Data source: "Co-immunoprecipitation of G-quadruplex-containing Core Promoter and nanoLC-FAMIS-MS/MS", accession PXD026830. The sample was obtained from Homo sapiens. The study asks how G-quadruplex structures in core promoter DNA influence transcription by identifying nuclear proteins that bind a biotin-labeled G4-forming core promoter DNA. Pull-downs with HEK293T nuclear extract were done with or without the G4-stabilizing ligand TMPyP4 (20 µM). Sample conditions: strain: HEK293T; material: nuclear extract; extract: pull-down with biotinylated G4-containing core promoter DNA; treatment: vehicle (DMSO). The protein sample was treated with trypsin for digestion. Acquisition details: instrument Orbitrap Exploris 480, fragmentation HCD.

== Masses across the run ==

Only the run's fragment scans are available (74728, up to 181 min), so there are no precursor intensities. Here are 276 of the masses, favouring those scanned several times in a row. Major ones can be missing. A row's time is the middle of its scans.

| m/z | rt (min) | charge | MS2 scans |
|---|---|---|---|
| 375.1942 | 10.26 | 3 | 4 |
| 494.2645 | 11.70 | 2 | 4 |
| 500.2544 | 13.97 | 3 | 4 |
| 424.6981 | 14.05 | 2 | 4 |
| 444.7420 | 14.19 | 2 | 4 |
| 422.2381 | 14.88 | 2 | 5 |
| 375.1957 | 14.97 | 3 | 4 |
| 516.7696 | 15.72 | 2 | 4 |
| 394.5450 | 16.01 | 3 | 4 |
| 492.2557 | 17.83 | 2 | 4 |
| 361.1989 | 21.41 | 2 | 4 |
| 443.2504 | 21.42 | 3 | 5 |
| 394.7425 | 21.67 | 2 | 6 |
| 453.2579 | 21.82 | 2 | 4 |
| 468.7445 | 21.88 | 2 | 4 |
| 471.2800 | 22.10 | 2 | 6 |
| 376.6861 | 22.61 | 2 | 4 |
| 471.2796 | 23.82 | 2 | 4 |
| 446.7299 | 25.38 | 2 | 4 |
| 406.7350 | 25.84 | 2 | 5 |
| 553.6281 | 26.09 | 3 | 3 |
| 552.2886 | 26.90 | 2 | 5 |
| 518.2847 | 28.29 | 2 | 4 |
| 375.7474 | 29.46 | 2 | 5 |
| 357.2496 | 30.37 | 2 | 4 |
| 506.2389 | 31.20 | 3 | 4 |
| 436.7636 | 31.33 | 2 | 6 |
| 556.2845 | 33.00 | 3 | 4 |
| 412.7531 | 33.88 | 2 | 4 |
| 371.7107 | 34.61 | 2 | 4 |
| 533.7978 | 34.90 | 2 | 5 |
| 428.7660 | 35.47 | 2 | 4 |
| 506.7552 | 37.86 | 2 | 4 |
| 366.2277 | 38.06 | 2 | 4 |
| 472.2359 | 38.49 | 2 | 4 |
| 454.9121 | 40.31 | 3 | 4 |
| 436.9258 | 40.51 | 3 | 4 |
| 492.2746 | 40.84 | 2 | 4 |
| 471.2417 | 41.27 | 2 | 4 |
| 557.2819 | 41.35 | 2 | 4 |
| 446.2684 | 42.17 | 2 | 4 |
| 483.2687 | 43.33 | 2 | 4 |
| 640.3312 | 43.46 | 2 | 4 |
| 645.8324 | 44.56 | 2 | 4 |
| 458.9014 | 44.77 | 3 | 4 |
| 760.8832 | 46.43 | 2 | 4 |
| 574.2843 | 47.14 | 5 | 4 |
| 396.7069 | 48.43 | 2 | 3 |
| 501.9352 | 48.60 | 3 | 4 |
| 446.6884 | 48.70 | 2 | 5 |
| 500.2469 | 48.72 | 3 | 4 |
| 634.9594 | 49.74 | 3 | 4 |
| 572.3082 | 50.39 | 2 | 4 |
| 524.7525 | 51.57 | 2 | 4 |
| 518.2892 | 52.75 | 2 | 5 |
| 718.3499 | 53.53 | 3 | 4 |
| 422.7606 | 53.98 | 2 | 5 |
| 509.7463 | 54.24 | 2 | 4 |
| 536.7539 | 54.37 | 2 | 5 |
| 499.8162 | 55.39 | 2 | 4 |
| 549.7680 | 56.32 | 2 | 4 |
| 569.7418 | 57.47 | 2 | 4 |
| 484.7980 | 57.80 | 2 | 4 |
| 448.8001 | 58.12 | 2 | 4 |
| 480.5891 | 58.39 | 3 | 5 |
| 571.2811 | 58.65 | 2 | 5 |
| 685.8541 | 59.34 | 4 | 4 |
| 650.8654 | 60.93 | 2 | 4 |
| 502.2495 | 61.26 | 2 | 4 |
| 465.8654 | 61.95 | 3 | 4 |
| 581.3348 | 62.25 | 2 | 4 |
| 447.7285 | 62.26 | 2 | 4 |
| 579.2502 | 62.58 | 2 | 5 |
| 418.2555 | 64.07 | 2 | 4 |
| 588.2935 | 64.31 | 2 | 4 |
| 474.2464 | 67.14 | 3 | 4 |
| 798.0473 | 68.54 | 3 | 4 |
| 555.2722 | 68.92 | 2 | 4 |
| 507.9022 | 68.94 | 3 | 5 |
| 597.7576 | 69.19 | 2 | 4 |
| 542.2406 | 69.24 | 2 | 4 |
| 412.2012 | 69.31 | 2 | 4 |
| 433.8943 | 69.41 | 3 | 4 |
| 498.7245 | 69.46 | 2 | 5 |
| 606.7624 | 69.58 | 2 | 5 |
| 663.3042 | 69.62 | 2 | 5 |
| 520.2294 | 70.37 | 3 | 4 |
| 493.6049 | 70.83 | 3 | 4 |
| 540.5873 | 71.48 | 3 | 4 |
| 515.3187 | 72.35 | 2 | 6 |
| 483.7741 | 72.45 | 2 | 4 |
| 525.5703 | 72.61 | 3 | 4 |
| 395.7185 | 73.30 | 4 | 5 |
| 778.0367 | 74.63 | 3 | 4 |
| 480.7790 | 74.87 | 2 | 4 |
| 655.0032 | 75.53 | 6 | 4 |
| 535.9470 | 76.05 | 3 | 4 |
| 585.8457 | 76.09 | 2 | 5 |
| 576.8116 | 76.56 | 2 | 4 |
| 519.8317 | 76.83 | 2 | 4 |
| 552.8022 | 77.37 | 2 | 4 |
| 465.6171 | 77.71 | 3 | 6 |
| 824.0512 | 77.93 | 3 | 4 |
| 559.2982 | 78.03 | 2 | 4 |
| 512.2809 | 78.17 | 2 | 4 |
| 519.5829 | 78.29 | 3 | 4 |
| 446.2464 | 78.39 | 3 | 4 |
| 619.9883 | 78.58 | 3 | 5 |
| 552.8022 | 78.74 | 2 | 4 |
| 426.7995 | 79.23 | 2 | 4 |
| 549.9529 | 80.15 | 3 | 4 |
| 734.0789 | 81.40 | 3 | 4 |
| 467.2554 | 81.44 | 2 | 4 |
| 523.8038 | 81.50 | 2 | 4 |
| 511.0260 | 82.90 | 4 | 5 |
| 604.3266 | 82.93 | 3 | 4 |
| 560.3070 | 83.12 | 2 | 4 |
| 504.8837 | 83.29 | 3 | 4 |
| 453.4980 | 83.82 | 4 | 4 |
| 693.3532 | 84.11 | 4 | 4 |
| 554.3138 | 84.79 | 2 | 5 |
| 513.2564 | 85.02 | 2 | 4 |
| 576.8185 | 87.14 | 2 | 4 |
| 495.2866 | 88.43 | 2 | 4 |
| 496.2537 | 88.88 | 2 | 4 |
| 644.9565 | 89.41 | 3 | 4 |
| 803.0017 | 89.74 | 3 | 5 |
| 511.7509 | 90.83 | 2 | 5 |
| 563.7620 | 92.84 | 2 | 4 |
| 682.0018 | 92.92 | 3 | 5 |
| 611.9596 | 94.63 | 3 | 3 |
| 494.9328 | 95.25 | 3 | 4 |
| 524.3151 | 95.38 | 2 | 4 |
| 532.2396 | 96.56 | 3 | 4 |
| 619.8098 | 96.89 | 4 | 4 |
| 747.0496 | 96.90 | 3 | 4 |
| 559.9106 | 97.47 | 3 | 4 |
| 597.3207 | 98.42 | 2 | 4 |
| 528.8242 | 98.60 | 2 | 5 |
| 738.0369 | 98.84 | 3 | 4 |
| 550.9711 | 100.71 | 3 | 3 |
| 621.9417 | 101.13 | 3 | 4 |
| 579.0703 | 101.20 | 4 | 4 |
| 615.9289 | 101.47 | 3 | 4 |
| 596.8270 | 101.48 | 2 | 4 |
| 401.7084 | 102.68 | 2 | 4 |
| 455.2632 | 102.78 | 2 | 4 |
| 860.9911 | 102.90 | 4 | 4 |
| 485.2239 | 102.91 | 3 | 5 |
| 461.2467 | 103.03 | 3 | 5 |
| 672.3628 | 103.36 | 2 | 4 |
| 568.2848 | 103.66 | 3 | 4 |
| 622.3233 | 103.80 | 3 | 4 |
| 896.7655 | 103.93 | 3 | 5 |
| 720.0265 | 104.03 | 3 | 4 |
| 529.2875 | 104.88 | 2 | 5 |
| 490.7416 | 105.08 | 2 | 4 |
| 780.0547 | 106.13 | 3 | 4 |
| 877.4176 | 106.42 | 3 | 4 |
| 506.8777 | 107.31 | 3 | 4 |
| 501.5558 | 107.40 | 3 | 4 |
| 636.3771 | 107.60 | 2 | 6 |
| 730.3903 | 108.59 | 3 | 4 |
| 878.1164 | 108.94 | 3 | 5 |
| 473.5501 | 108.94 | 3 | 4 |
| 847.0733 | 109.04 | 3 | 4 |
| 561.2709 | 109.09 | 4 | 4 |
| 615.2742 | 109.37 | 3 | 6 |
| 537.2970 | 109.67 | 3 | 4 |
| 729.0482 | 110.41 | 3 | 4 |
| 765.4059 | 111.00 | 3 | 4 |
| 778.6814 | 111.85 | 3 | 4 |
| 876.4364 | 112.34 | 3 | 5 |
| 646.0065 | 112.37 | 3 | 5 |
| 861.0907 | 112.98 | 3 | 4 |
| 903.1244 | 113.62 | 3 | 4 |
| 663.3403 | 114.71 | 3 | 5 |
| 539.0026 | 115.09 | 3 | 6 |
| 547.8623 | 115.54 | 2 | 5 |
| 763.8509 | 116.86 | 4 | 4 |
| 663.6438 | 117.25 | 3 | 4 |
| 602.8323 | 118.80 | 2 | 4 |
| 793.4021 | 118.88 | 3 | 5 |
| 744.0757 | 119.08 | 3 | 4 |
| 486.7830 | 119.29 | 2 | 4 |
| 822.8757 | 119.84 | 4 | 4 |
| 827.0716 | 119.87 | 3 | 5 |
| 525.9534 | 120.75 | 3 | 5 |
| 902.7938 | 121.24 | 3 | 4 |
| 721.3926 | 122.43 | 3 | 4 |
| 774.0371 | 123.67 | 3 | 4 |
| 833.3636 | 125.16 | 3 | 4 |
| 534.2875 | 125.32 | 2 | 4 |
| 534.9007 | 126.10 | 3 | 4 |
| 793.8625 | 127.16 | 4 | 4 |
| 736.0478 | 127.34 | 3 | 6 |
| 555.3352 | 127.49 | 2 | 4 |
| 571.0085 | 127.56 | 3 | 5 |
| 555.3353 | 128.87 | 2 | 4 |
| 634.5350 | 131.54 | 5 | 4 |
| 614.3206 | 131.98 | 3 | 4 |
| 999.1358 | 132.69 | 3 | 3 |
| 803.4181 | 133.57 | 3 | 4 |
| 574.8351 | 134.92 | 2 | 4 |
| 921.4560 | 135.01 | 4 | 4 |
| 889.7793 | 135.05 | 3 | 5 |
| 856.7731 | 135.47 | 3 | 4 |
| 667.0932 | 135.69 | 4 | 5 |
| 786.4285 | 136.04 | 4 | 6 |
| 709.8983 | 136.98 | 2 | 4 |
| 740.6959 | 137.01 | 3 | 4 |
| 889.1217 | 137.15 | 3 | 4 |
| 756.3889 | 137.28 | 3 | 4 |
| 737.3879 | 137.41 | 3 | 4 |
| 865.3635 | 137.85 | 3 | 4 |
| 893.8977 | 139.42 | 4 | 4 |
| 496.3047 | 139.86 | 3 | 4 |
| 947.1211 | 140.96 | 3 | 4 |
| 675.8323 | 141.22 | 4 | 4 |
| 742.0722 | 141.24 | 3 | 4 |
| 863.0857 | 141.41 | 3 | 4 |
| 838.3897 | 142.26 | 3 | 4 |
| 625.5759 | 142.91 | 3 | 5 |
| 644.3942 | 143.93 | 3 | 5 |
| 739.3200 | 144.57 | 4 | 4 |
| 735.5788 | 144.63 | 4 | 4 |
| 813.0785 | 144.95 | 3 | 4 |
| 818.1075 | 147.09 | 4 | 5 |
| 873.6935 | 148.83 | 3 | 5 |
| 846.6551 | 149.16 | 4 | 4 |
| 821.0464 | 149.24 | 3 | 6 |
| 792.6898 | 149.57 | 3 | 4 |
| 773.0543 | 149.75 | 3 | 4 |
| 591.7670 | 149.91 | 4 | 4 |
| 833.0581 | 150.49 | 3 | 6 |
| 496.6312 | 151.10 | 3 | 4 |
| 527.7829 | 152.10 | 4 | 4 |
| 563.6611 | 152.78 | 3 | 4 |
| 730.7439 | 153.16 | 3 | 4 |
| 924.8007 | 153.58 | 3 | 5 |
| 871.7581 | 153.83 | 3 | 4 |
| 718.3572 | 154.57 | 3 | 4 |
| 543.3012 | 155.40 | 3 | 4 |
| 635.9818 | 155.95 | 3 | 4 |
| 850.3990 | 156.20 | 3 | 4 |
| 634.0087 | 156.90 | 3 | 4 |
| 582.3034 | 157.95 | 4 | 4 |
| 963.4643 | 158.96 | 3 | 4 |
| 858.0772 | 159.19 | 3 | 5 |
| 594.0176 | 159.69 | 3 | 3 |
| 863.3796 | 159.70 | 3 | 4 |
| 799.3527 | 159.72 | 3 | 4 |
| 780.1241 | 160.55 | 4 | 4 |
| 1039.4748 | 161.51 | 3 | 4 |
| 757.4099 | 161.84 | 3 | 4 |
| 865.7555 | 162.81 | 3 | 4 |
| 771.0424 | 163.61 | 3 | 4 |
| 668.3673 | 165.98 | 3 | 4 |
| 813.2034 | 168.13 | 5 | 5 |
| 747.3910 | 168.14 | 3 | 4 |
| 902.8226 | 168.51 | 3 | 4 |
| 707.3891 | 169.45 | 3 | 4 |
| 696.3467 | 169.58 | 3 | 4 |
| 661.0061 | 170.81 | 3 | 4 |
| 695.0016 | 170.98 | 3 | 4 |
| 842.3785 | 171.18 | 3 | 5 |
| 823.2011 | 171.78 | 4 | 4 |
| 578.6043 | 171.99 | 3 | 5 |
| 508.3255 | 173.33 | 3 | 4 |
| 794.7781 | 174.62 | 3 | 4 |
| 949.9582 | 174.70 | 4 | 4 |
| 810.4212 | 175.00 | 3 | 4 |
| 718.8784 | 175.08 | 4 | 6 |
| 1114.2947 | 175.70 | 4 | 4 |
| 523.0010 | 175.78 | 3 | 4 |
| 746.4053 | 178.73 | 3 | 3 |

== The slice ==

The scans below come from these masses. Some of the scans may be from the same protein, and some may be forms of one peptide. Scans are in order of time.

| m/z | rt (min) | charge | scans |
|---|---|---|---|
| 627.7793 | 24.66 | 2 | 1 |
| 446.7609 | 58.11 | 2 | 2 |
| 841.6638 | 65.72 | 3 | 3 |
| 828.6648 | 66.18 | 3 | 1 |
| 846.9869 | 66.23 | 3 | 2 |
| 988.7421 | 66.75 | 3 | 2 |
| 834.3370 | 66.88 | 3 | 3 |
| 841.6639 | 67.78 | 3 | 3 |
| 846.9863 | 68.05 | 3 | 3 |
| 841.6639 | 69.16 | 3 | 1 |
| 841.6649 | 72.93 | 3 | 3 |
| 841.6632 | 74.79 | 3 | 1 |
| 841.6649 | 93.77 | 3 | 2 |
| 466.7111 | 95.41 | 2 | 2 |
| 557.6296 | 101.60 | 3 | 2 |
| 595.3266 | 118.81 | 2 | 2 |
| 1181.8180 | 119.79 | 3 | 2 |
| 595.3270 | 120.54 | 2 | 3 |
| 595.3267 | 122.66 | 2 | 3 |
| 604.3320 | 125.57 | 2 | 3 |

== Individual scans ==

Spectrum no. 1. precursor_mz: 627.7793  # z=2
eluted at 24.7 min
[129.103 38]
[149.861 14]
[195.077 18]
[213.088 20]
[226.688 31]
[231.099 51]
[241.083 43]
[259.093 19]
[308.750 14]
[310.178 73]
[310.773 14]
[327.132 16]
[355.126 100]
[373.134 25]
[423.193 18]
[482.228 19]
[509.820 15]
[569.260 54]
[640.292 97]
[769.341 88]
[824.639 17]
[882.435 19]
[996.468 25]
Explained peaks: 310.178 y2 +YK, 482.228 y4 +GD, 569.260 y5 +S, 640.292 y6 +A, 769.341 y7 +E, 882.435 y8 +L, 996.468 y9 +N, 259.093 b2 +EE, 373.134 b3 +N, 129.103 y1-18, 241.083 b2-18, 355.126 b3-18, 231.099 a2
Peptide call: EENLEASGDYK
Confidence: confident
From: X-ray repair cross-complementing protein 6 (XRCC6, P12956)

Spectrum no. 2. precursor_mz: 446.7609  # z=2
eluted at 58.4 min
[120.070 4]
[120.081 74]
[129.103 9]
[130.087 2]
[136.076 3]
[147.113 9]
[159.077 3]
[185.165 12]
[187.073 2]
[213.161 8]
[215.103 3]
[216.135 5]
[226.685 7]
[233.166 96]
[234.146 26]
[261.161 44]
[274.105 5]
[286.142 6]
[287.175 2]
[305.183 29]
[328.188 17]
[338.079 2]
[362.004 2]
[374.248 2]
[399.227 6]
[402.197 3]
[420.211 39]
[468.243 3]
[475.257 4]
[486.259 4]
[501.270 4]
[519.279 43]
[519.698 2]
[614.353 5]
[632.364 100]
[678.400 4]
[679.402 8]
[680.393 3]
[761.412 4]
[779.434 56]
Explained peaks: 147.113 y1 +K, 234.146 y2 +S, 305.183 y3 +A, 420.211 y4 +D, 519.279 y5 +V, 632.364 y6 +L, 779.434 y7 +F, 261.161 b2 +IF, 374.248 b3 +L, 129.103 y1-18, 130.087 y1-17, 216.135 y2-18, 287.175 y3-18, 402.197 y4-18, 501.270 y5-18, 614.353 y6-18, 233.166 a2, 159.077 int AS, 185.165 int LV-28, 187.073 int DA, 213.161 int LV, 215.103 int VD, 274.105 int DAS, 286.142 int VDA, 328.188 int LVD, 399.227 int LVDA, 475.257 int FLVD, 120.081 immonium F
Peptide call: IFLVDASK
Confidence: confident
From: X-ray repair cross-complementing protein 6 (XRCC6, P12956)

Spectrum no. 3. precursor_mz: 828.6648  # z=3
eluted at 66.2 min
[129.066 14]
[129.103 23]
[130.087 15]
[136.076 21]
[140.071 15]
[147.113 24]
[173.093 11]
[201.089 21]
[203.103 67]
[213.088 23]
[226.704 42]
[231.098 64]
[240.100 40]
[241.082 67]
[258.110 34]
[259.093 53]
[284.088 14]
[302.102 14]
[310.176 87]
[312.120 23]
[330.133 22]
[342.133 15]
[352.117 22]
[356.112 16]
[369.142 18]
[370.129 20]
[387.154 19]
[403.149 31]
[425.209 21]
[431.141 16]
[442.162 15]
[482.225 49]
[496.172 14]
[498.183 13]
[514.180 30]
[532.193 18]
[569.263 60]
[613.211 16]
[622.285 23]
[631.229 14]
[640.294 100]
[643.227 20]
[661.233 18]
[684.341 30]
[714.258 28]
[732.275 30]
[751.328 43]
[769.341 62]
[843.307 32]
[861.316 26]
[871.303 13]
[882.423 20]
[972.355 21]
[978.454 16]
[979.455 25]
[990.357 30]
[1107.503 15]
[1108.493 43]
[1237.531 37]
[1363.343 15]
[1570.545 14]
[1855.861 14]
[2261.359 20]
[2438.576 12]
Against scan 1, the neutral mass is about 1229.43 Da heavier. The peaks in common include scan 1's y2, y4, y5, y6, y7 and y8.
Explained peaks: 147.113 y1 +K, 310.176 y2 +Y, 425.209 y3 +D, 482.225 y4 +G, 569.263 y5 +S, 640.294 y6 +A, 769.341 y7 +E, 882.423 y8 +L, 979.455 y9 +N[-17.0265], 1108.493 y10 +E, 1237.531 y11 +E, 231.098 b2 +TE, 403.149 b4 +GD, 532.193 b5 +E, 661.233 b6 +E, 732.275 b7 +A, 861.316 b8 +E, 990.357 b9 +E, 129.103 y1-18, 130.087 y1-17, 622.285 y6-18, 751.328 y7-18, 213.088 b2-18, 514.180 b5-18, 643.227 b6-18, 714.258 b7-18, 843.307 b8-18, 972.355 b9-18, 203.103 a2, 173.093 int EA-28, 201.089 int EA, 240.100 int EQ-18, 241.082 int EE-18, 258.110 int EQ, 259.093 int EE, 284.088 int EGD-18, 302.102 int EGD, 312.120 int EEA-18, 330.133 int EEA, 356.112 int EEN[-17.0265], 369.142 int EEQ-18, 387.154 int EEQ, 431.141 int EGDE, 136.076 immonium Y
Peptide call: TEGDEEAEEEQEEN[-17.0265]LEASGDYK
Confidence: leaning
From: X-ray repair cross-complementing protein 6 (XRCC6, P12956), if the peptide is right

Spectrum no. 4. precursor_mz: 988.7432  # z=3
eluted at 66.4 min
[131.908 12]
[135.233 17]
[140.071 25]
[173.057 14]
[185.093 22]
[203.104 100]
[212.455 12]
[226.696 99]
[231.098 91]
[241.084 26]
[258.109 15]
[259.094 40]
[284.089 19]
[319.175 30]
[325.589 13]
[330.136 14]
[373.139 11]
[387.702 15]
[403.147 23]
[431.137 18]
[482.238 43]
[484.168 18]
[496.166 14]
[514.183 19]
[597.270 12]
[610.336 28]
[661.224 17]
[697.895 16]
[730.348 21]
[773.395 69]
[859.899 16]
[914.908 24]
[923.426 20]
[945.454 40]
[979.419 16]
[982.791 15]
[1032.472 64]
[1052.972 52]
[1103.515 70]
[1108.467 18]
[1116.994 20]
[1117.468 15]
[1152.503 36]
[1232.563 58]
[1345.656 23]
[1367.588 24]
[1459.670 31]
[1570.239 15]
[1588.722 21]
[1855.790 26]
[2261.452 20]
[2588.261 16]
Explained peaks: 319.175 y3 +SGR, 482.238 y4 +Y, 610.336 y5 +K, 773.395 y6 +Y, 945.454 y8 +GD, 1032.472 y9 +S, 1103.515 y10 +A, 1232.563 y11 +E, 1345.656 y12 +L, 1459.670 y13 +N, 730.348 y13^2, 1588.722 y14 +E, 923.426 y16^2 +QE, 1116.994 y19^2 +EEE, 1152.503 y20^2 +A, 1367.588 y24^2, 231.098 b2 +TE, 403.147 b4 +GD, 661.224 b6 +EE, 914.908 y16-17^2, 979.419 y17-17^2, 1108.467 y19-17^2, 514.183 b5-18, 203.104 a2, 173.057 int GD, 241.084 int EE-18, 258.109 int EQ, 259.094 int EE, 373.139 int EEN
Peptide call: TEGDEEAEEEQEENLEASGDYKYSGR
Confidence: confident
From: X-ray repair cross-complementing protein 6 (XRCC6, P12956)

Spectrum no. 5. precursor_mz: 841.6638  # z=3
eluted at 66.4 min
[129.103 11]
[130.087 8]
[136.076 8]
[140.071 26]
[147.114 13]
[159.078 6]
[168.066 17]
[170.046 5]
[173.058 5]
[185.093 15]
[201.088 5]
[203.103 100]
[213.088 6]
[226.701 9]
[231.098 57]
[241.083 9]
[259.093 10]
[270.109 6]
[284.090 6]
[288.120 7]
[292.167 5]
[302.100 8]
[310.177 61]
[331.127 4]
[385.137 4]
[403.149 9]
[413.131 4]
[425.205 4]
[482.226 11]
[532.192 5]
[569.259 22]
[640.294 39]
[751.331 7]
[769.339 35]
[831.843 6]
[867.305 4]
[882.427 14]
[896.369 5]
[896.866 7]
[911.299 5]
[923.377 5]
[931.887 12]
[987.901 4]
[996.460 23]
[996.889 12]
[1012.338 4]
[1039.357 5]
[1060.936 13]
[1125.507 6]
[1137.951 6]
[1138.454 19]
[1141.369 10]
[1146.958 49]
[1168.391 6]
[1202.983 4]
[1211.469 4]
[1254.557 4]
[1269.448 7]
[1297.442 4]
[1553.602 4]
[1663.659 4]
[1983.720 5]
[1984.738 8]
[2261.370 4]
Against scan 4, this peptide measures about 441.24 Da lighter. Shared peaks include scan 4's b2 and b4. Moved by the same mass, divided by the ion's charge: scan 4's y19^2 to 896.369 (y15^2 here), y20^2 to 931.887 (y16^2 here), y24^2 to 1146.958 (y20^2 here).
Explained peaks: 147.114 y1 +K, 310.177 y2 +Y, 425.205 y3 +D, 482.226 y4 +G, 569.259 y5 +S, 640.294 y6 +A, 769.339 y7 +E, 882.427 y8 +L, 996.460 y9 +N, 1125.507 y10 +E, 1254.557 y11 +E, 831.843 y14^2 +EE[+21.9819]Q, 896.369 y15^2 +E, 931.887 y16^2 +A, 1060.936 y18^2 +EE, 1146.958 y20^2 +GD, 1211.469 y21^2 +E, 231.098 b2 +TE, 288.120 b3 +G, 403.149 b4 +D, 532.192 b5 +E, 1141.369 b10, 1269.448 b11 +Q, 129.103 y1-18, 130.087 y1-17, 292.167 y2-18, 751.331 y7-18, 923.377 y16-17^2, 987.901 y17-17^2, 1137.951 y20-18^2, 1138.454 y20-17^2, 213.088 b2-18, 270.109 b3-18, 385.137 b4-18, 203.103 a2, 159.078 int AS, 173.058 int GD, 201.088 int EA, 241.083 int EE-18, 259.093 int EE, 284.090 int EGD-18, 302.100 int EGD, 331.127 int ASGD, 136.076 immonium Y, 896.866 y15^2 13C
Peptide call: TEGDEEAEEEQEENLEASGDYK with a sodium ion in place of a proton (+21.982 Da) (unlocalised)
Confidence: fairly confident
From: X-ray repair cross-complementing protein 6 (XRCC6, P12956)

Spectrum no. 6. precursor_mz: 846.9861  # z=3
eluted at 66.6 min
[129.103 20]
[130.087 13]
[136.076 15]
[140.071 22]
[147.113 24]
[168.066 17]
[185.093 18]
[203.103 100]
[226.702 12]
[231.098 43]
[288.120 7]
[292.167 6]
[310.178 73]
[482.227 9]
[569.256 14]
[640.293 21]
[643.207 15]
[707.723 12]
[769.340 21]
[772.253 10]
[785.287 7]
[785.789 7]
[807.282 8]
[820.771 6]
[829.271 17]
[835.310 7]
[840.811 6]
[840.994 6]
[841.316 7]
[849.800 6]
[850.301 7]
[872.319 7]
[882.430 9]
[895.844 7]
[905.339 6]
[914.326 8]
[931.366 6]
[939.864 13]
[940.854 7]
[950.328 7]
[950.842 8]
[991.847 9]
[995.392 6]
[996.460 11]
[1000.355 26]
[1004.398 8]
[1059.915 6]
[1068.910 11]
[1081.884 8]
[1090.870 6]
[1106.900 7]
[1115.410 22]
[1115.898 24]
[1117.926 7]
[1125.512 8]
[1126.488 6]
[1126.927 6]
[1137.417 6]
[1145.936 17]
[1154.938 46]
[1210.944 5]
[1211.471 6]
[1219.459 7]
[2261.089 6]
Relative to scan 5, this peptide measures about 15.97 Da heavier. The peaks in common include that scan's y2, y4, y5, y6, y7, y8, y9 and y10. Moved by the same mass, divided by the ion's charge: that scan's y16^2 to 939.864, y18^2 to 1068.910, y20^2 to 1154.938, y21^2 to 1219.459.
Explained peaks: 147.113 y1 +K, 310.178 y2 +Y, 482.227 y4 +GD, 569.256 y5 +S, 640.293 y6 +A, 769.340 y7 +E, 882.430 y8 +L, 996.460 y9 +N, 1125.512 y10 +E, 939.864 y16^2, 1004.398 y17^2 +E, 1068.910 y18^2 +E, 1154.938 y20^2 +GD, 1219.459 y21^2 +E, 231.098 b2 +TE, 288.120 b3 +G, 129.103 y1-18, 130.087 y1-17, 292.167 y2-18, 895.844 y15-17^2, 995.392 y17-18^2, 1059.915 y18-18^2, 1145.936 y20-18^2, 1210.944 y21-17^2, 203.103 a2, 840.994 p-18^3, 841.316 p-17^3, 136.076 immonium Y
Peptide call: TEGDEEAEEEQEENLEASGDYK plus a calcium ion in place of two protons (+37.947 Da), site not determined
Confidence: fairly confident
From: X-ray repair cross-complementing protein 6 (XRCC6, P12956)

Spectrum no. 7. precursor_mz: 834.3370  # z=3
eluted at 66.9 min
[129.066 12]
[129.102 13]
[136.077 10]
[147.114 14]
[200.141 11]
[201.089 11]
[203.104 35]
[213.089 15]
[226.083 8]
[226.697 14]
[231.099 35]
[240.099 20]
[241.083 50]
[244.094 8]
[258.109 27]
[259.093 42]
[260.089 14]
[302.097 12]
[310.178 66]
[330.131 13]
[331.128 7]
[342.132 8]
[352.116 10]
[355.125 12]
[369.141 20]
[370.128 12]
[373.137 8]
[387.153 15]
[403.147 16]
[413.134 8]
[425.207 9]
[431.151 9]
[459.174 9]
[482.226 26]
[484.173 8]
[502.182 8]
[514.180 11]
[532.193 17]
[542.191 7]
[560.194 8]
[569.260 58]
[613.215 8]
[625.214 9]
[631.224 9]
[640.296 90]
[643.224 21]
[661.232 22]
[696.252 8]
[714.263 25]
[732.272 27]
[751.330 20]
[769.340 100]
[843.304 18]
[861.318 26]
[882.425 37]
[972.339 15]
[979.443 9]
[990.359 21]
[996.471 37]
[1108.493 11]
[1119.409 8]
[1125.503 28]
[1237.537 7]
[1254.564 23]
Relative to scan 5, this peptide measures about 21.98 Da lighter. The peaks in common include scan 5's y4, y5, y6, y7, y8, y9, y10 and y11. Moved by the same mass: scan 5's b10 to 1119.409.
Explained peaks: 147.114 y1 +K, 310.178 y2 +Y, 425.207 y3 +D, 482.226 y4 +G, 569.260 y5 +S, 640.296 y6 +A, 769.340 y7 +E, 882.425 y8 +L, 996.471 y9 +N, 1125.503 y10 +E, 1254.564 y11 +E, 231.099 b2 +TE, 403.147 b4 +GD, 532.193 b5 +E, 661.232 b6 +E, 732.272 b7 +A, 861.318 b8 +E, 990.359 b9 +E, 1119.409 b10 +E, 129.102 y1-18, 751.330 y7-18, 979.443 y9-17, 1108.493 y10-17, 1237.537 y11-17, 213.089 b2-18, 514.180 b5-18, 643.224 b6-18, 714.263 b7-18, 843.304 b8-18, 972.339 b9-18, 203.104 a2, 201.089 int EA, 226.083 int EN-18, 240.099 int EQ-18, 241.083 int EE-18, 244.094 int EN, 258.109 int EQ, 259.093 int EE, 260.089 int SGD, 302.097 int EGD, 330.131 int EEA, 331.128 int ASGD, 355.125 int EEN-18, 369.141 int EEQ-18, 373.137 int EEN, 387.153 int EEQ, 459.174 int EEAE, 136.077 immonium Y
Peptide call: TEGDEEAEEEQEENLEASGDYK
Confidence: confident
From: X-ray repair cross-complementing protein 6 (XRCC6, P12956)

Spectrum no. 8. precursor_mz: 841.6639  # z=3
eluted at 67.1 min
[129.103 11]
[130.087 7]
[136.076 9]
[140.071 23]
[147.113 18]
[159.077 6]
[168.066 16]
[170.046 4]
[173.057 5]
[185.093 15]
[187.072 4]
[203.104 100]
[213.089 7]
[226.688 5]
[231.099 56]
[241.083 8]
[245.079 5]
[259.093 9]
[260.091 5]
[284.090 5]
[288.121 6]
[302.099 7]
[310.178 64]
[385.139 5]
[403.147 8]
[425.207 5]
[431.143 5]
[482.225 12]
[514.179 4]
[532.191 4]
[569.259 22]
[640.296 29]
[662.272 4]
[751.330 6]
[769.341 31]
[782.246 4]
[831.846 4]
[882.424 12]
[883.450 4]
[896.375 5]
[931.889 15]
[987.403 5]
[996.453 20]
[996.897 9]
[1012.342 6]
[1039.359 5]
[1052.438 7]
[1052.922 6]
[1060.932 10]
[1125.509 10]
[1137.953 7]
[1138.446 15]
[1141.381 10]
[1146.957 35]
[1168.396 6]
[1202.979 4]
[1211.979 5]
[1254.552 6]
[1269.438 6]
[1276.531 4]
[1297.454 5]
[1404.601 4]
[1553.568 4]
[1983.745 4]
Same precursor as scan 5. Shared peaks include that scan's y8, y10, y11, y14^2, y15^2, y16^2, y18^2 and y20^2.
Explained peaks: 147.113 y1 +K, 310.178 y2 +Y, 425.207 y3 +D, 482.225 y4 +G, 569.259 y5 +S, 640.296 y6 +A, 769.341 y7 +E, 882.424 y8 +L, 1125.509 y10 +EN, 1254.552 y11 +E, 831.846 y14^2 +EE[+21.9819]Q, 896.375 y15^2 +E, 931.889 y16^2 +A, 1060.932 y18^2 +EE, 1146.957 y20^2 +GD, 231.099 b2 +TE, 288.121 b3 +G, 403.147 b4 +D, 532.191 b5 +E, 1141.381 b10, 1269.438 b11 +Q, 129.103 y1-18, 130.087 y1-17, 751.330 y7-18, 987.403 y17-18^2, 1137.953 y20-18^2, 1138.446 y20-17^2, 213.089 b2-18, 385.139 b4-18, 514.179 b5-18, 203.104 a2, 159.077 int AS, 173.057 int GD, 187.072 int EG, 241.083 int EE-18, 245.079 int DE, 259.093 int EE, 260.091 int SGD, 284.090 int EGD-18, 302.099 int EGD, 431.143 int EGDE, 136.076 immonium Y
Peptide call: TEGDEEAEEEQEENLEASGDYK plus a sodium ion in place of a proton (+21.982 Da), site not determined
Confidence: fairly confident
From: X-ray repair cross-complementing protein 6 (XRCC6, P12956)

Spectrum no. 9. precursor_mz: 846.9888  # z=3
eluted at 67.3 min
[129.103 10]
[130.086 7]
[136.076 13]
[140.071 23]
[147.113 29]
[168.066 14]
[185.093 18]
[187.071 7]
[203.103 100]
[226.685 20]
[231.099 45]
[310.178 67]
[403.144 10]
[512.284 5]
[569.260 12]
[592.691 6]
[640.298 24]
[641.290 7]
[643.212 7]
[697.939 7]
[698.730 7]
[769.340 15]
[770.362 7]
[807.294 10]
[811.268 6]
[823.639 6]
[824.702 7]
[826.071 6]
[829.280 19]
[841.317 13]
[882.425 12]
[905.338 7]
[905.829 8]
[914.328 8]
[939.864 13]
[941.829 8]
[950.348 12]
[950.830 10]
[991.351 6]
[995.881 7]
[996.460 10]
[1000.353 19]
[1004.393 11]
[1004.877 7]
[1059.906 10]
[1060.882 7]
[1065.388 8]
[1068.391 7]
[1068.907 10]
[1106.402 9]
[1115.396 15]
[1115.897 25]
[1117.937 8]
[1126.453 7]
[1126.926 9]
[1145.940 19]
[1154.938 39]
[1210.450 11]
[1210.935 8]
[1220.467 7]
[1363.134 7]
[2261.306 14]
Against scan 7, the neutral mass is about 37.96 Da heavier. The peaks in common include scan 7's b4, y1, y2, y5, y6, y7, y8 and y9.
Explained peaks: 147.113 y1 +K, 310.178 y2 +Y, 569.260 y5 +SGD, 640.298 y6 +A, 769.340 y7 +E, 882.425 y8 +L, 996.460 y9 +N, 939.864 y16^2, 1004.393 y17^2 +E, 1068.907 y18^2 +E, 1154.938 y20^2 +GD, 231.099 b2 +TE, 403.144 b4 +GD, 129.103 y1-18, 130.086 y1-17, 995.881 y17-17^2, 1059.906 y18-18^2, 1145.940 y20-18^2, 1210.450 y21-18^2, 1210.935 y21-17^2, 203.103 a2, 841.317 p-17^3, 187.071 int EG, 136.076 immonium Y
Peptide call: TEGDEEAEEEQEENLEASGDYK with a potassium ion in place of a proton (+37.956 Da); the site is not settled
Confidence: fairly confident
From: X-ray repair cross-complementing protein 6 (XRCC6, P12956)

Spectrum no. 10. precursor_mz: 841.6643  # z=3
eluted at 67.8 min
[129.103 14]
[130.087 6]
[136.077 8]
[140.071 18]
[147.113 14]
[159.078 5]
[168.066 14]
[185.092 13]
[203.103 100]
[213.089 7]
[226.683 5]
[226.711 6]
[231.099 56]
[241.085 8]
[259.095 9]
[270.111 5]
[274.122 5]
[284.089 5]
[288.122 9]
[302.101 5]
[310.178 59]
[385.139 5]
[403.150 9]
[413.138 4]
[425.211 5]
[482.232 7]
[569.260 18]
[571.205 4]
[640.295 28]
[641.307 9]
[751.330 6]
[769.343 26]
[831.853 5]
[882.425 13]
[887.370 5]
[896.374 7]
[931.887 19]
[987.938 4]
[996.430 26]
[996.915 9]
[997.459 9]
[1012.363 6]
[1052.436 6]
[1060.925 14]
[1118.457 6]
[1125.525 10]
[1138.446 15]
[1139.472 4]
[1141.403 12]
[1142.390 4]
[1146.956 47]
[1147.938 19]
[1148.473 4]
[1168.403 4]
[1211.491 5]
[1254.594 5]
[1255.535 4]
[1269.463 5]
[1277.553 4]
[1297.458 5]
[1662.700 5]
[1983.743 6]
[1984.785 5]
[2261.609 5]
Same precursor as scan 8. A modification may sit on another residue here, which would move the fragments between the two sites. The peaks in common include scan 8's y7, y8, y10, y14^2, y15^2, y16^2, y18^2 and y20^2.
Explained peaks: 147.113 y1 +K, 310.178 y2 +Y, 425.211 y3 +D, 482.232 y4 +G, 569.260 y5 +S, 640.295 y6 +A, 769.343 y7 +E, 882.425 y8 +L, 1125.525 y10 +EN, 1662.700 y14, 831.853 y14^2, 896.374 y15^2 +E, 931.887 y16^2 +A, 996.430 y17^2 +E, 1060.925 y18^2 +E, 1118.457 y19^2 +D, 1146.956 y20^2 +G, 1211.491 y21^2 +E, 231.099 b2 +TE, 288.122 b3 +G, 403.150 b4 +D, 129.103 y1-18, 130.087 y1-17, 751.330 y7-18, 887.370 y15-18^2, 1052.436 y18-17^2, 1138.446 y20-17^2, 213.089 b2-18, 270.111 b3-18, 385.139 b4-18, 203.103 a2, 159.078 int AS, 241.085 int EE-18, 259.095 int EE, 284.089 int EGD-18, 302.101 int EGD, 136.077 immonium Y
Peptide call: TEGDEEAEEEQEENLEASGDYK + a sodium ion in place of a proton (+21.982 Da) (site open)
Confidence: fairly confident
From: X-ray repair cross-complementing protein 6 (XRCC6, P12956)

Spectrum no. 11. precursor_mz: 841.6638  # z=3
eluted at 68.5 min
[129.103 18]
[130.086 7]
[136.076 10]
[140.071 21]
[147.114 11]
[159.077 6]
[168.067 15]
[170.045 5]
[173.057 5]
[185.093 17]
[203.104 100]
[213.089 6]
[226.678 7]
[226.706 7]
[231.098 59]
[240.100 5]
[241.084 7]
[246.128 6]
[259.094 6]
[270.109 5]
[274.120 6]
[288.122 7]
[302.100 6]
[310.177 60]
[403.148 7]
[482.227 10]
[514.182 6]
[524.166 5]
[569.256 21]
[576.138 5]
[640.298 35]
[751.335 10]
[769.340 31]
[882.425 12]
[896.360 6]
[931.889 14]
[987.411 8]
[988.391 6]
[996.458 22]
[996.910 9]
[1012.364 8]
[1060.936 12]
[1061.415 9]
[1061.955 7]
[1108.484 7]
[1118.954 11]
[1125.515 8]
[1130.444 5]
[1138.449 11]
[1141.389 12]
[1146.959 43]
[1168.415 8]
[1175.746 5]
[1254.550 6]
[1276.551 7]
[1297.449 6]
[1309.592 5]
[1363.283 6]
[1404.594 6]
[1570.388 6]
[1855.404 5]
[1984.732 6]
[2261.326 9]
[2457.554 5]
The same precursor as scan 5, but 2 min later. A modification may sit on another residue here, which would move the fragments between the two sites. Recurring here: scan 5's y7, y8, y9, y10, y15^2, y16^2, y18^2 and y20^2.
Explained peaks: 147.114 y1 +K, 310.177 y2 +Y, 482.227 y4 +GD, 569.256 y5 +S, 640.298 y6 +A, 769.340 y7 +E, 882.425 y8 +L, 996.458 y9 +N, 1125.515 y10 +E, 1276.551 y11 +E[+21.9819], 1404.594 y12 +Q, 896.360 y15^2 +EEE, 931.889 y16^2 +A, 1060.936 y18^2 +EE, 1146.959 y20^2 +GD, 231.098 b2 +TE, 288.122 b3 +G, 403.148 b4 +D, 129.103 y1-18, 130.086 y1-17, 751.335 y7-18, 1108.484 y10-17, 987.411 y17-18^2, 1138.449 y20-17^2, 213.089 b2-18, 270.109 b3-18, 514.182 b5-18, 203.104 a2, 159.077 int AS, 173.057 int GD, 241.084 int EE-18, 259.094 int EE, 302.100 int EGD, 136.076 immonium Y
Peptide call: TEGDEEAEEEQEENLEASGDYK plus a sodium ion in place of a proton (+21.982 Da), site not determined
Confidence: fairly confident
From: X-ray repair cross-complementing protein 6 (XRCC6, P12956)

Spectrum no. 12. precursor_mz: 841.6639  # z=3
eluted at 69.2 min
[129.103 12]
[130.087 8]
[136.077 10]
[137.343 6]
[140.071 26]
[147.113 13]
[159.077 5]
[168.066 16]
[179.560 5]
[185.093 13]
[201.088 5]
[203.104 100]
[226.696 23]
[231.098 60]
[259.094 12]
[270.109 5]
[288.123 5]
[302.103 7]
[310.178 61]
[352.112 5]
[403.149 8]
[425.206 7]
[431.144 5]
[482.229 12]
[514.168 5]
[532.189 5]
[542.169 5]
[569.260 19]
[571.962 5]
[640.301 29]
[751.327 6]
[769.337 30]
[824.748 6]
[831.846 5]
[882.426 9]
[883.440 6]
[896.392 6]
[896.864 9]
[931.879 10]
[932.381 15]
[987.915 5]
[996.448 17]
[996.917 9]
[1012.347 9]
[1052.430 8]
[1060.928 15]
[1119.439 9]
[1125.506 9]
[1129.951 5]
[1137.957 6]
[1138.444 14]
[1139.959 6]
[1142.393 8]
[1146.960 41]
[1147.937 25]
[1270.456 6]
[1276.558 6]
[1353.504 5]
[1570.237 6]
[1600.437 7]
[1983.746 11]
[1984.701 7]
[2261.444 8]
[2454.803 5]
Same precursor as scan 8, but 2 min later. A modification may sit on another residue here, which would move the fragments between the two sites. The peaks in common include that scan's y6, y7, y8, y10, y14^2, y16^2, y18^2 and y20^2.
Explained peaks: 147.113 y1 +K, 310.178 y2 +Y, 425.206 y3 +D, 482.229 y4 +G, 569.260 y5 +S, 640.301 y6 +A, 769.337 y7 +E, 882.426 y8 +L, 996.448 y9 +N, 1125.506 y10 +E, 831.846 y14^2, 931.879 y16^2 +AE, 1060.928 y18^2 +EE, 1146.960 y20^2 +GD, 231.098 b2 +TE, 288.123 b3 +G, 403.149 b4 +D, 532.189 b5 +E, 1012.347 b9, 129.103 y1-18, 130.087 y1-17, 751.327 y7-18, 1052.430 y18-17^2, 1137.957 y20-18^2, 1138.444 y20-17^2, 270.109 b3-18, 514.168 b5-18, 203.104 a2, 159.077 int AS, 201.088 int EA, 259.094 int EE, 302.103 int EGD, 352.112 int AEE[+21.9819], 431.144 int EGDE, 136.077 immonium Y, 932.381 y16^2 13C
Peptide call: TEGDEEAEEEQEENLEASGDYK with a sodium ion in place of a proton (+21.982 Da); the site is not settled
Confidence: fairly confident
From: X-ray repair cross-complementing protein 6 (XRCC6, P12956)

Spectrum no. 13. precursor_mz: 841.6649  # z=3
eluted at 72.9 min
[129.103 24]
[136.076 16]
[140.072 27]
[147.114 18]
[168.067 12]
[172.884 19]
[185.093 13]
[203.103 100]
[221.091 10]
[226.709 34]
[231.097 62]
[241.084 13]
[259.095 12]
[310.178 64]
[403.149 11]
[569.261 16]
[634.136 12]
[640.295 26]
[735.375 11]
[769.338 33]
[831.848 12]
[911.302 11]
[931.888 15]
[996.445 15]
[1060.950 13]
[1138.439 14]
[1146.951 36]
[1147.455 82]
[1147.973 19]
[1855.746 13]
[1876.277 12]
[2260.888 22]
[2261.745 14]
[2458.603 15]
Explained peaks: 147.114 y1 +K, 310.178 y2 +Y, 569.261 y5 +SGD, 640.295 y6 +A, 769.338 y7 +E, 831.848 y14^2, 931.888 y16^2 +AE, 1146.951 y20^2, 231.097 b2 +TE, 403.149 b4 +GD, 129.103 y1-18, 1138.439 y20-17^2, 203.103 a2, 241.084 int EE-18, 259.095 int EE, 136.076 immonium Y, 1147.455 y20^2 13C
Peptide call: TEGDEEAEEEQEENLEASGDYK with a sodium ion in place of a proton (+21.982 Da); the site is not settled
Confidence: tentative
From: X-ray repair cross-complementing protein 6 (XRCC6, P12956), if the peptide is right

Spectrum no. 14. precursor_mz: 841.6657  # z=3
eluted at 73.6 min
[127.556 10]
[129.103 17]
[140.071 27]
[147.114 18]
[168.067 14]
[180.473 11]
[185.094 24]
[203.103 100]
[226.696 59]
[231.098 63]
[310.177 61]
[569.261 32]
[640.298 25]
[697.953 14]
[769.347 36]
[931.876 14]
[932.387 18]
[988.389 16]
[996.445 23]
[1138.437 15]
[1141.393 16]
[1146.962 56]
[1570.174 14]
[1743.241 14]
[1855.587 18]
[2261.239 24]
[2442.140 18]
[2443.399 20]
Explained peaks: 147.114 y1 +K, 310.177 y2 +Y, 569.261 y5 +SGD, 640.298 y6 +A, 769.347 y7 +E, 996.445 y9 +NL, 931.876 y16^2, 1146.962 y20^2, 231.098 b2 +TE, 1141.393 b10, 129.103 y1-18, 1138.437 y20-17^2, 203.103 a2
Peptide call: TEGDEEAEEEQEENLEASGDYK with a sodium ion in place of a proton (+21.982 Da); the site is not settled
Confidence: tentative
From: X-ray repair cross-complementing protein 6 (XRCC6, P12956), if the peptide is right

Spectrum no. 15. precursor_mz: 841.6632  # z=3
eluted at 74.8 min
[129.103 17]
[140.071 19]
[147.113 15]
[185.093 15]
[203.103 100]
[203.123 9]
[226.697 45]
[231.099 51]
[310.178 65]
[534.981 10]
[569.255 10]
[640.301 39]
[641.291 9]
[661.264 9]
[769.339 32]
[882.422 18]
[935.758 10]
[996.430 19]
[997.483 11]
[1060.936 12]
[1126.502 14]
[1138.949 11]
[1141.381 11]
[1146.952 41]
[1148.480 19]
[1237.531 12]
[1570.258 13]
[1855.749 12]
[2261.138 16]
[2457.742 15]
Explained peaks: 147.113 y1 +K, 310.178 y2 +Y, 569.255 y5 +SGD, 640.301 y6 +A, 769.339 y7 +E, 882.422 y8 +L, 1060.936 y18^2, 1146.952 y20^2 +GD, 231.099 b2 +TE, 1141.381 b10, 129.103 y1-18, 1237.531 y11-17, 203.103 a2
Peptide call: TEGDEEAEEEQEENLEASGDYK + a sodium ion in place of a proton (+21.982 Da) (site open)
Confidence: tentative
From: X-ray repair cross-complementing protein 6 (XRCC6, P12956), if the peptide is right

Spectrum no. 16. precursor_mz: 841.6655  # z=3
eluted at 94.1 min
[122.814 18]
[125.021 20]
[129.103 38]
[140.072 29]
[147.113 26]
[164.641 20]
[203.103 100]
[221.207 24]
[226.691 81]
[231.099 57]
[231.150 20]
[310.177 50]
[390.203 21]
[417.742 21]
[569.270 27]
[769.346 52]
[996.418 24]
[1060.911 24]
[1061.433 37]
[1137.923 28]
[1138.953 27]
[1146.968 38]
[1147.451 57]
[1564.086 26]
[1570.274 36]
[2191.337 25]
Explained peaks: 147.113 y1 +K, 310.177 y2 +Y, 569.270 y5 +SGD, 769.346 y7 +EA, 996.418 y17^2, 1060.911 y18^2 +E, 1146.968 y20^2 +GD, 231.099 b2 +TE, 129.103 y1-18, 1137.923 y20-18^2, 203.103 a2
Peptide call: TEGDEEAEEEQEENLEASGDYK, carrying a sodium ion in place of a proton (+21.982 Da) at an undetermined site
Confidence: tentative
From: X-ray repair cross-complementing protein 6 (XRCC6, P12956), if the peptide is right

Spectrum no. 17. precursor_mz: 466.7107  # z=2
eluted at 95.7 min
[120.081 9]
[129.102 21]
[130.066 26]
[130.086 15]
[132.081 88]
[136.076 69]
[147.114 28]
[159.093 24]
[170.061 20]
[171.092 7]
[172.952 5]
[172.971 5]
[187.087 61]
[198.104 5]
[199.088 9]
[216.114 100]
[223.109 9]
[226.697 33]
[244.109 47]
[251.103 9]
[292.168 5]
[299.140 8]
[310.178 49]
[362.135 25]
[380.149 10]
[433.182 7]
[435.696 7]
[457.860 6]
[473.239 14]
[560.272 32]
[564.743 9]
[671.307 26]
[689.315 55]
Explained peaks: 147.114 y1 +K, 310.178 y2 +Y, 473.239 y3 +Y, 560.272 y4 +S, 689.315 y5 +E, 244.109 b2 +GW, 129.102 y1-18, 130.086 y1-17, 292.168 y2-18, 671.307 y5-18, 216.114 a2, 223.109 int SY-28, 251.103 int SY, 136.076 immonium Y, 159.093 immonium W
Peptide call: GWESYYK
Confidence: confident
From: X-ray repair cross-complementing protein 6 (XRCC6, P12956)

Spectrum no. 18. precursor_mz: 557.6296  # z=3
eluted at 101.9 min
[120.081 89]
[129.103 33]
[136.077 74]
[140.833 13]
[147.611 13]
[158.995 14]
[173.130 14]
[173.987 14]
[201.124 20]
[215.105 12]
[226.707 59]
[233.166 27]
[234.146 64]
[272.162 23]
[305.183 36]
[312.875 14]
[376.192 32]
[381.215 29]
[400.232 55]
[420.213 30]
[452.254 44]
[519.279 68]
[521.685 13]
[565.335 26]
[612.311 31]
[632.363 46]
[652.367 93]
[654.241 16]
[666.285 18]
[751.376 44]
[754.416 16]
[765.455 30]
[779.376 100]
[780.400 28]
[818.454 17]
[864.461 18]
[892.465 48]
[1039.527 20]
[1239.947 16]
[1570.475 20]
Compared with scan 2, the neutral mass is about 778.36 Da heavier. The peaks in common include scan 2's y2, y3, y4, y5 and y6. Moved by the same mass: that scan's b2 to 1039.527 (b9 here).
Explained peaks: 234.146 y2 +SK, 305.183 y3 +A, 420.213 y4 +D, 519.279 y5 +V, 632.363 y6 +L, 754.416 y14^2, 666.285 b6, 779.376 b7 +L, 892.465 b8 +I, 1039.527 b9 +F, 129.103 y1-18, 381.215 y7-18^2, 751.376 a7, 864.461 a8, 173.130 int SL-28, 201.124 int SL, 215.105 int VD, 120.081 immonium F, 136.077 immonium Y
Peptide call: YSGRDSLIFLVDASK
Confidence: confident
From: X-ray repair cross-complementing protein 6 (XRCC6, P12956)

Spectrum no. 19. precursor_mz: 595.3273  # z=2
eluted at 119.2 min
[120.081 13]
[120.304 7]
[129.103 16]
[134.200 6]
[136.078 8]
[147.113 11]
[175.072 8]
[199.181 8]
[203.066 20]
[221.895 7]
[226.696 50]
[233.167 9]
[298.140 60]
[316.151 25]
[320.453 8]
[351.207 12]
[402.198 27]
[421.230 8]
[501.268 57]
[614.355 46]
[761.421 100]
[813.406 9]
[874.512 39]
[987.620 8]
Explained peaks: 147.113 y1 +K, 402.198 y4 +DAS[-18.0106], 501.268 y5 +V, 614.355 y6 +L, 761.421 y7 +F, 874.512 y8 +I, 203.066 b2 +DS, 316.151 b3 +L, 129.103 y1-18, 298.140 b3-18, 175.072 a2, 120.081 immonium F
Peptide call: DSLIFLVDAS[-18.0106]K
Confidence: tentative
Alternatives: DSLIFLVD[-18.0106]ASK, tentative
Positional isomers that this scan does not fully resolve.
From: X-ray repair cross-complementing protein 6 (XRCC6, P12956)

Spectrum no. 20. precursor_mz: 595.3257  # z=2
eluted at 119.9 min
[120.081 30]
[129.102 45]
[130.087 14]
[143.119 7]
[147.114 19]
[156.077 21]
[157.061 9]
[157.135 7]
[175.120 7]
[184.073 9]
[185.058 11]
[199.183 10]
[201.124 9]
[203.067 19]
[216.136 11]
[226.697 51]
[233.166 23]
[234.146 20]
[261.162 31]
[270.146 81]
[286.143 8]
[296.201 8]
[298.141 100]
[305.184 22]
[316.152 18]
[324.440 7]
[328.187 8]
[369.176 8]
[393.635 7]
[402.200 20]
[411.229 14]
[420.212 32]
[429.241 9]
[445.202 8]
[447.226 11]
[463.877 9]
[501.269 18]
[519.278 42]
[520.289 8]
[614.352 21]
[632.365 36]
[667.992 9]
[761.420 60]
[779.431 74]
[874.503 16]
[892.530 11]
Against scan 2, the neutral mass is about 297.13 Da heavier. Shared peaks include scan 2's y1, y2 and y3.
Explained peaks: 147.114 y1 +K, 234.146 y2 +S, 305.184 y3 +A, 402.200 y4 +D[-18.0106], 501.269 y5 +V, 614.352 y6 +L, 761.420 y7 +F, 874.503 y8 +I, 203.067 b2 +DS, 316.152 b3 +L, 429.241 b4 +I, 129.102 y1-18, 130.087 y1-17, 216.136 y2-18, 185.058 b2-18, 298.141 b3-18, 411.229 b4-18, 201.124 int SL, 233.166 int IF-28, 261.162 int IF, 120.081 immonium F
Peptide call: DSLIFLVD[-18.0106]ASK
Confidence: tentative
From: X-ray repair cross-complementing protein 6 (XRCC6, P12956), if the peptide is right

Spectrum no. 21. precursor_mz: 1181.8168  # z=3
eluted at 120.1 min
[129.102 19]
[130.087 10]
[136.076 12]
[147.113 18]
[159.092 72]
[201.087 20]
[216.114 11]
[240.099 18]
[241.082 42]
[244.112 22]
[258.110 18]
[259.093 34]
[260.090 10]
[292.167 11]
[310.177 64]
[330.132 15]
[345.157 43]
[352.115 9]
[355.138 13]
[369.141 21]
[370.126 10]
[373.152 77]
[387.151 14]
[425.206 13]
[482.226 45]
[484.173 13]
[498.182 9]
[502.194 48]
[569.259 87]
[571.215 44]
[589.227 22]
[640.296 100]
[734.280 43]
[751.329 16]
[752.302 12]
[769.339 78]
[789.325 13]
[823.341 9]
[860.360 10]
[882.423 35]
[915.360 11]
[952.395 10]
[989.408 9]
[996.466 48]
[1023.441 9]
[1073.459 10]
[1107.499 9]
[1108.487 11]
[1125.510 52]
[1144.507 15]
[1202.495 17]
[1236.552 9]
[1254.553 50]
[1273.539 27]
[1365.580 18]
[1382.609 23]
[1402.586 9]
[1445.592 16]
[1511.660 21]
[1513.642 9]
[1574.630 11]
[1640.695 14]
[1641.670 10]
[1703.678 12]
Against scan 7, this peptide measures about 1042.44 Da heavier. Shared peaks include that scan's y4, y5, y6, y7, y8, y9, y10 and y11. Moved by the same mass: scan 7's b2 to 1273.539 (b10 here), b4 to 1445.592 (b12 here), b5 to 1574.630 (b13 here), b6 to 1703.678 (b14 here).
Explained peaks: 147.113 y1 +K, 310.177 y2 +Y, 425.206 y3 +D, 482.226 y4 +G, 569.259 y5 +S, 640.296 y6 +A, 769.339 y7 +E, 882.423 y8 +L, 996.466 y9 +N, 1125.510 y10 +E, 1254.553 y11 +E, 1382.609 y12 +Q, 1511.660 y13 +E, 1640.695 y14 +E, 373.152 b3 +[+42.0106]-SGW, 502.194 b4 +E, 589.227 b5 +S, 915.360 b7 +YY, 1144.507 b9 +KT, 1273.539 b10 +E, 1445.592 b12 +GD, 1574.630 b13 +E, 1703.678 b14 +E, 129.102 y1-18, 130.087 y1-17, 292.167 y2-18, 751.329 y7-18, 1107.499 y10-18, 1108.487 y10-17, 1236.552 y11-18, 1365.580 y12-17, 355.138 b3-18, 571.215 b5-18, 734.280 b6-18, 345.157 a3, 201.087 int EA, 240.099 int EQ-18, 241.082 int EE-18, 258.110 int EQ, 259.093 int EE, 260.090 int SGD, 330.132 int EEA, 369.141 int EEQ-18, 387.151 int EEQ, 136.076 immonium Y, 159.092 immonium W
Peptide call: [+42.0106]-SGWESYYKTEGDEEAEEEQEENLEASGDYK
Confidence: confident
From: X-ray repair cross-complementing protein 6 (XRCC6, P12956)

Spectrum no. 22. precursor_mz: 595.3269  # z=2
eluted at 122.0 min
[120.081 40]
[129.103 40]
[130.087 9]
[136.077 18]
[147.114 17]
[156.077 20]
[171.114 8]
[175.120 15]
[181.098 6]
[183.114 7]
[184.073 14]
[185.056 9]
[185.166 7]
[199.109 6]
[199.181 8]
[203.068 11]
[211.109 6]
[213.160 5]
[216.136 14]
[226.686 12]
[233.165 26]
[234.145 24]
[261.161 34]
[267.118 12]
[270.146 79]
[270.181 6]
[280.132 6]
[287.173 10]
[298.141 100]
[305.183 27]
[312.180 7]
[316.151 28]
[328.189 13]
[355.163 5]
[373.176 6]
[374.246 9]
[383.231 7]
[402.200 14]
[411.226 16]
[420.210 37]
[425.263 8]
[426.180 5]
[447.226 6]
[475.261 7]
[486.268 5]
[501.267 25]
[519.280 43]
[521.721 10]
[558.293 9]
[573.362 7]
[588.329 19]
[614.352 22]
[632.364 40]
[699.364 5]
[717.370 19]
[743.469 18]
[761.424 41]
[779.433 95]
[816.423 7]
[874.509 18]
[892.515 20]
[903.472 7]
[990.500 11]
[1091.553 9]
Explained peaks: 147.114 y1 +K, 234.145 y2 +S, 305.183 y3 +A, 420.210 y4 +D, 519.280 y5 +V, 632.364 y6 +L, 779.433 y7 +F, 892.515 y8 +I, 185.056 b2 +DS[-18.0106], 298.141 b3 +L, 411.226 b4 +I, 558.293 b5 +F, 129.103 y1-18, 130.087 y1-17, 216.136 y2-18, 287.173 y3-18, 402.200 y4-18, 501.267 y5-18, 614.352 y6-18, 761.424 y7-18, 874.509 y8-18, 280.132 b3-18, 270.146 a3, 383.231 a4, 183.114 int S[-18.0106]L, 185.166 int LV-28, 213.160 int LV, 233.165 int IF-28, 261.161 int IF, 328.189 int LVD, 373.176 int VDAS, 374.246 int LIF, 120.081 immonium F
Peptide call: DS[-18.0106]LIFLVDASK
Confidence: doubtful
Alternatives: D[-18.0106]SLIFLVDASK, doubtful
Positional isomers that this scan does not fully resolve.
From: X-ray repair cross-complementing protein 6 (XRCC6, P12956), if the peptide is right

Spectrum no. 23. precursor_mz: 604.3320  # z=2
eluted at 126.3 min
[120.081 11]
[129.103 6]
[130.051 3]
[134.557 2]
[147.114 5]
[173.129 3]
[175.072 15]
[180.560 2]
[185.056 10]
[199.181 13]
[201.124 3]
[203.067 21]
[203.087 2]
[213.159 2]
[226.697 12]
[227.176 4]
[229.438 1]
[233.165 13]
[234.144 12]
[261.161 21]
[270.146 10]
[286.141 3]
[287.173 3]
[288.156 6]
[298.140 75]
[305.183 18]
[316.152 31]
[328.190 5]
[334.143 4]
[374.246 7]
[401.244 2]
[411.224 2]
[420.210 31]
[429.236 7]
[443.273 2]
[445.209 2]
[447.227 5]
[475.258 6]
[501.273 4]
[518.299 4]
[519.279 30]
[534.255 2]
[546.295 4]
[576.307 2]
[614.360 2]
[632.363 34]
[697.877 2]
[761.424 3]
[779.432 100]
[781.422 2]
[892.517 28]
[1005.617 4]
Relative to scan 2, this peptide measures about 315.14 Da heavier. Shared peaks include that scan's y1, y2, y3, y4, y5, y6 and y7. Shifted by that mass: that scan's b2 to 576.307 (b5 here).
Explained peaks: 147.114 y1 +K, 234.144 y2 +S, 305.183 y3 +A, 420.210 y4 +D, 519.279 y5 +V, 632.363 y6 +L, 779.432 y7 +F, 892.517 y8 +I, 203.067 b2 +DS, 316.152 b3 +L, 429.236 b4 +I, 576.307 b5 +F, 129.103 y1-18, 287.173 y3-18, 501.273 y5-18, 761.424 y7-18, 185.056 b2-18, 298.140 b3-18, 411.224 b4-18, 175.072 a2, 288.156 a3, 401.244 a4, 173.129 int SL-28, 199.181 int LI-28, 201.124 int SL, 213.159 int LV, 227.176 int LI, 233.165 int IF-28, 261.161 int IF, 286.141 int VDA, 328.190 int LVD, 374.246 int LIF, 475.258 int FLVD, 120.081 immonium F
Peptide call: DSLIFLVDASK
Confidence: confident
From: X-ray repair cross-complementing protein 6 (XRCC6, P12956)

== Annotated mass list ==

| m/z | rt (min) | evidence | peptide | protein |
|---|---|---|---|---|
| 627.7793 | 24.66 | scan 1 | EENLEASGDYK | XRCC6 |
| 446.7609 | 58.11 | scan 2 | IFLVDASK | XRCC6 |
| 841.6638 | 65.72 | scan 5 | TEGDEEAEEEQEENLEASGDYK + a sodium ion in place of a proton (+21.982 Da) (site open) | XRCC6 |
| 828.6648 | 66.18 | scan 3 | TEGDEEAEEEQEEN[-17.0265]LEASGDYK (uncertain) | XRCC6, if the peptide is right |
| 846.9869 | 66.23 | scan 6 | TEGDEEAEEEQEENLEASGDYK, carrying a calcium ion in place of two protons (+37.947 Da) at an undetermined site | XRCC6 |
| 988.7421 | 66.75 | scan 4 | TEGDEEAEEEQEENLEASGDYKYSGR | XRCC6 |
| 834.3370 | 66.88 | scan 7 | TEGDEEAEEEQEENLEASGDYK | XRCC6 |
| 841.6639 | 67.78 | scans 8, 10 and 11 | TEGDEEAEEEQEENLEASGDYK with a sodium ion in place of a proton (+21.982 Da); the site is not settled | XRCC6 |
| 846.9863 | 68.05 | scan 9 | TEGDEEAEEEQEENLEASGDYK with a potassium ion in place of a proton (+37.956 Da); the site is not settled | XRCC6 |
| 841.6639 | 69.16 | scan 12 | TEGDEEAEEEQEENLEASGDYK plus a sodium ion in place of a proton (+21.982 Da), site not determined | XRCC6 |
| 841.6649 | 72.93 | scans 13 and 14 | TEGDEEAEEEQEENLEASGDYK plus a sodium ion in place of a proton (+21.982 Da), site not determined (only a guess) | XRCC6, if the peptide is right |
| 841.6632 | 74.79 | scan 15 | TEGDEEAEEEQEENLEASGDYK plus a sodium ion in place of a proton (+21.982 Da), site not determined (only a guess) | XRCC6, if the peptide is right |
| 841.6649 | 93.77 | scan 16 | TEGDEEAEEEQEENLEASGDYK with a sodium ion in place of a proton (+21.982 Da); the site is not settled (only a guess) | XRCC6, if the peptide is right |
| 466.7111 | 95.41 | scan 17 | GWESYYK | XRCC6 |
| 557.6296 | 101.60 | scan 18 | YSGRDSLIFLVDASK | XRCC6 |
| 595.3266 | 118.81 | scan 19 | DSLIFLVDAS[-18.0106]K (site uncertain) | XRCC6 |
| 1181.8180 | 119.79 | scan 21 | [+42.0106]-SGWESYYKTEGDEEAEEEQEENLEASGDYK | XRCC6 |
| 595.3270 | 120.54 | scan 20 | DSLIFLVD[-18.0106]ASK (uncertain) | XRCC6, if the peptide is right |
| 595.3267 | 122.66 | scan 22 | DS[-18.0106]LIFLVDASK (only a guess) | XRCC6, if the peptide is right |
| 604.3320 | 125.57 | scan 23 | DSLIFLVDASK | XRCC6 |

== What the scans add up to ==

- Scans 1, 2, 4, 5, 6, 7, 8, 9, 10, 11, 12, 17, 18, 19, 21 and 23: 8 peptides of X-ray repair cross-complementing protein 6 (XRCC6, P12956). These scans cover residues 2-46 of its 609 residues. Scans 3, 13, 14, 15, 16, 20 and 22 may belong here too.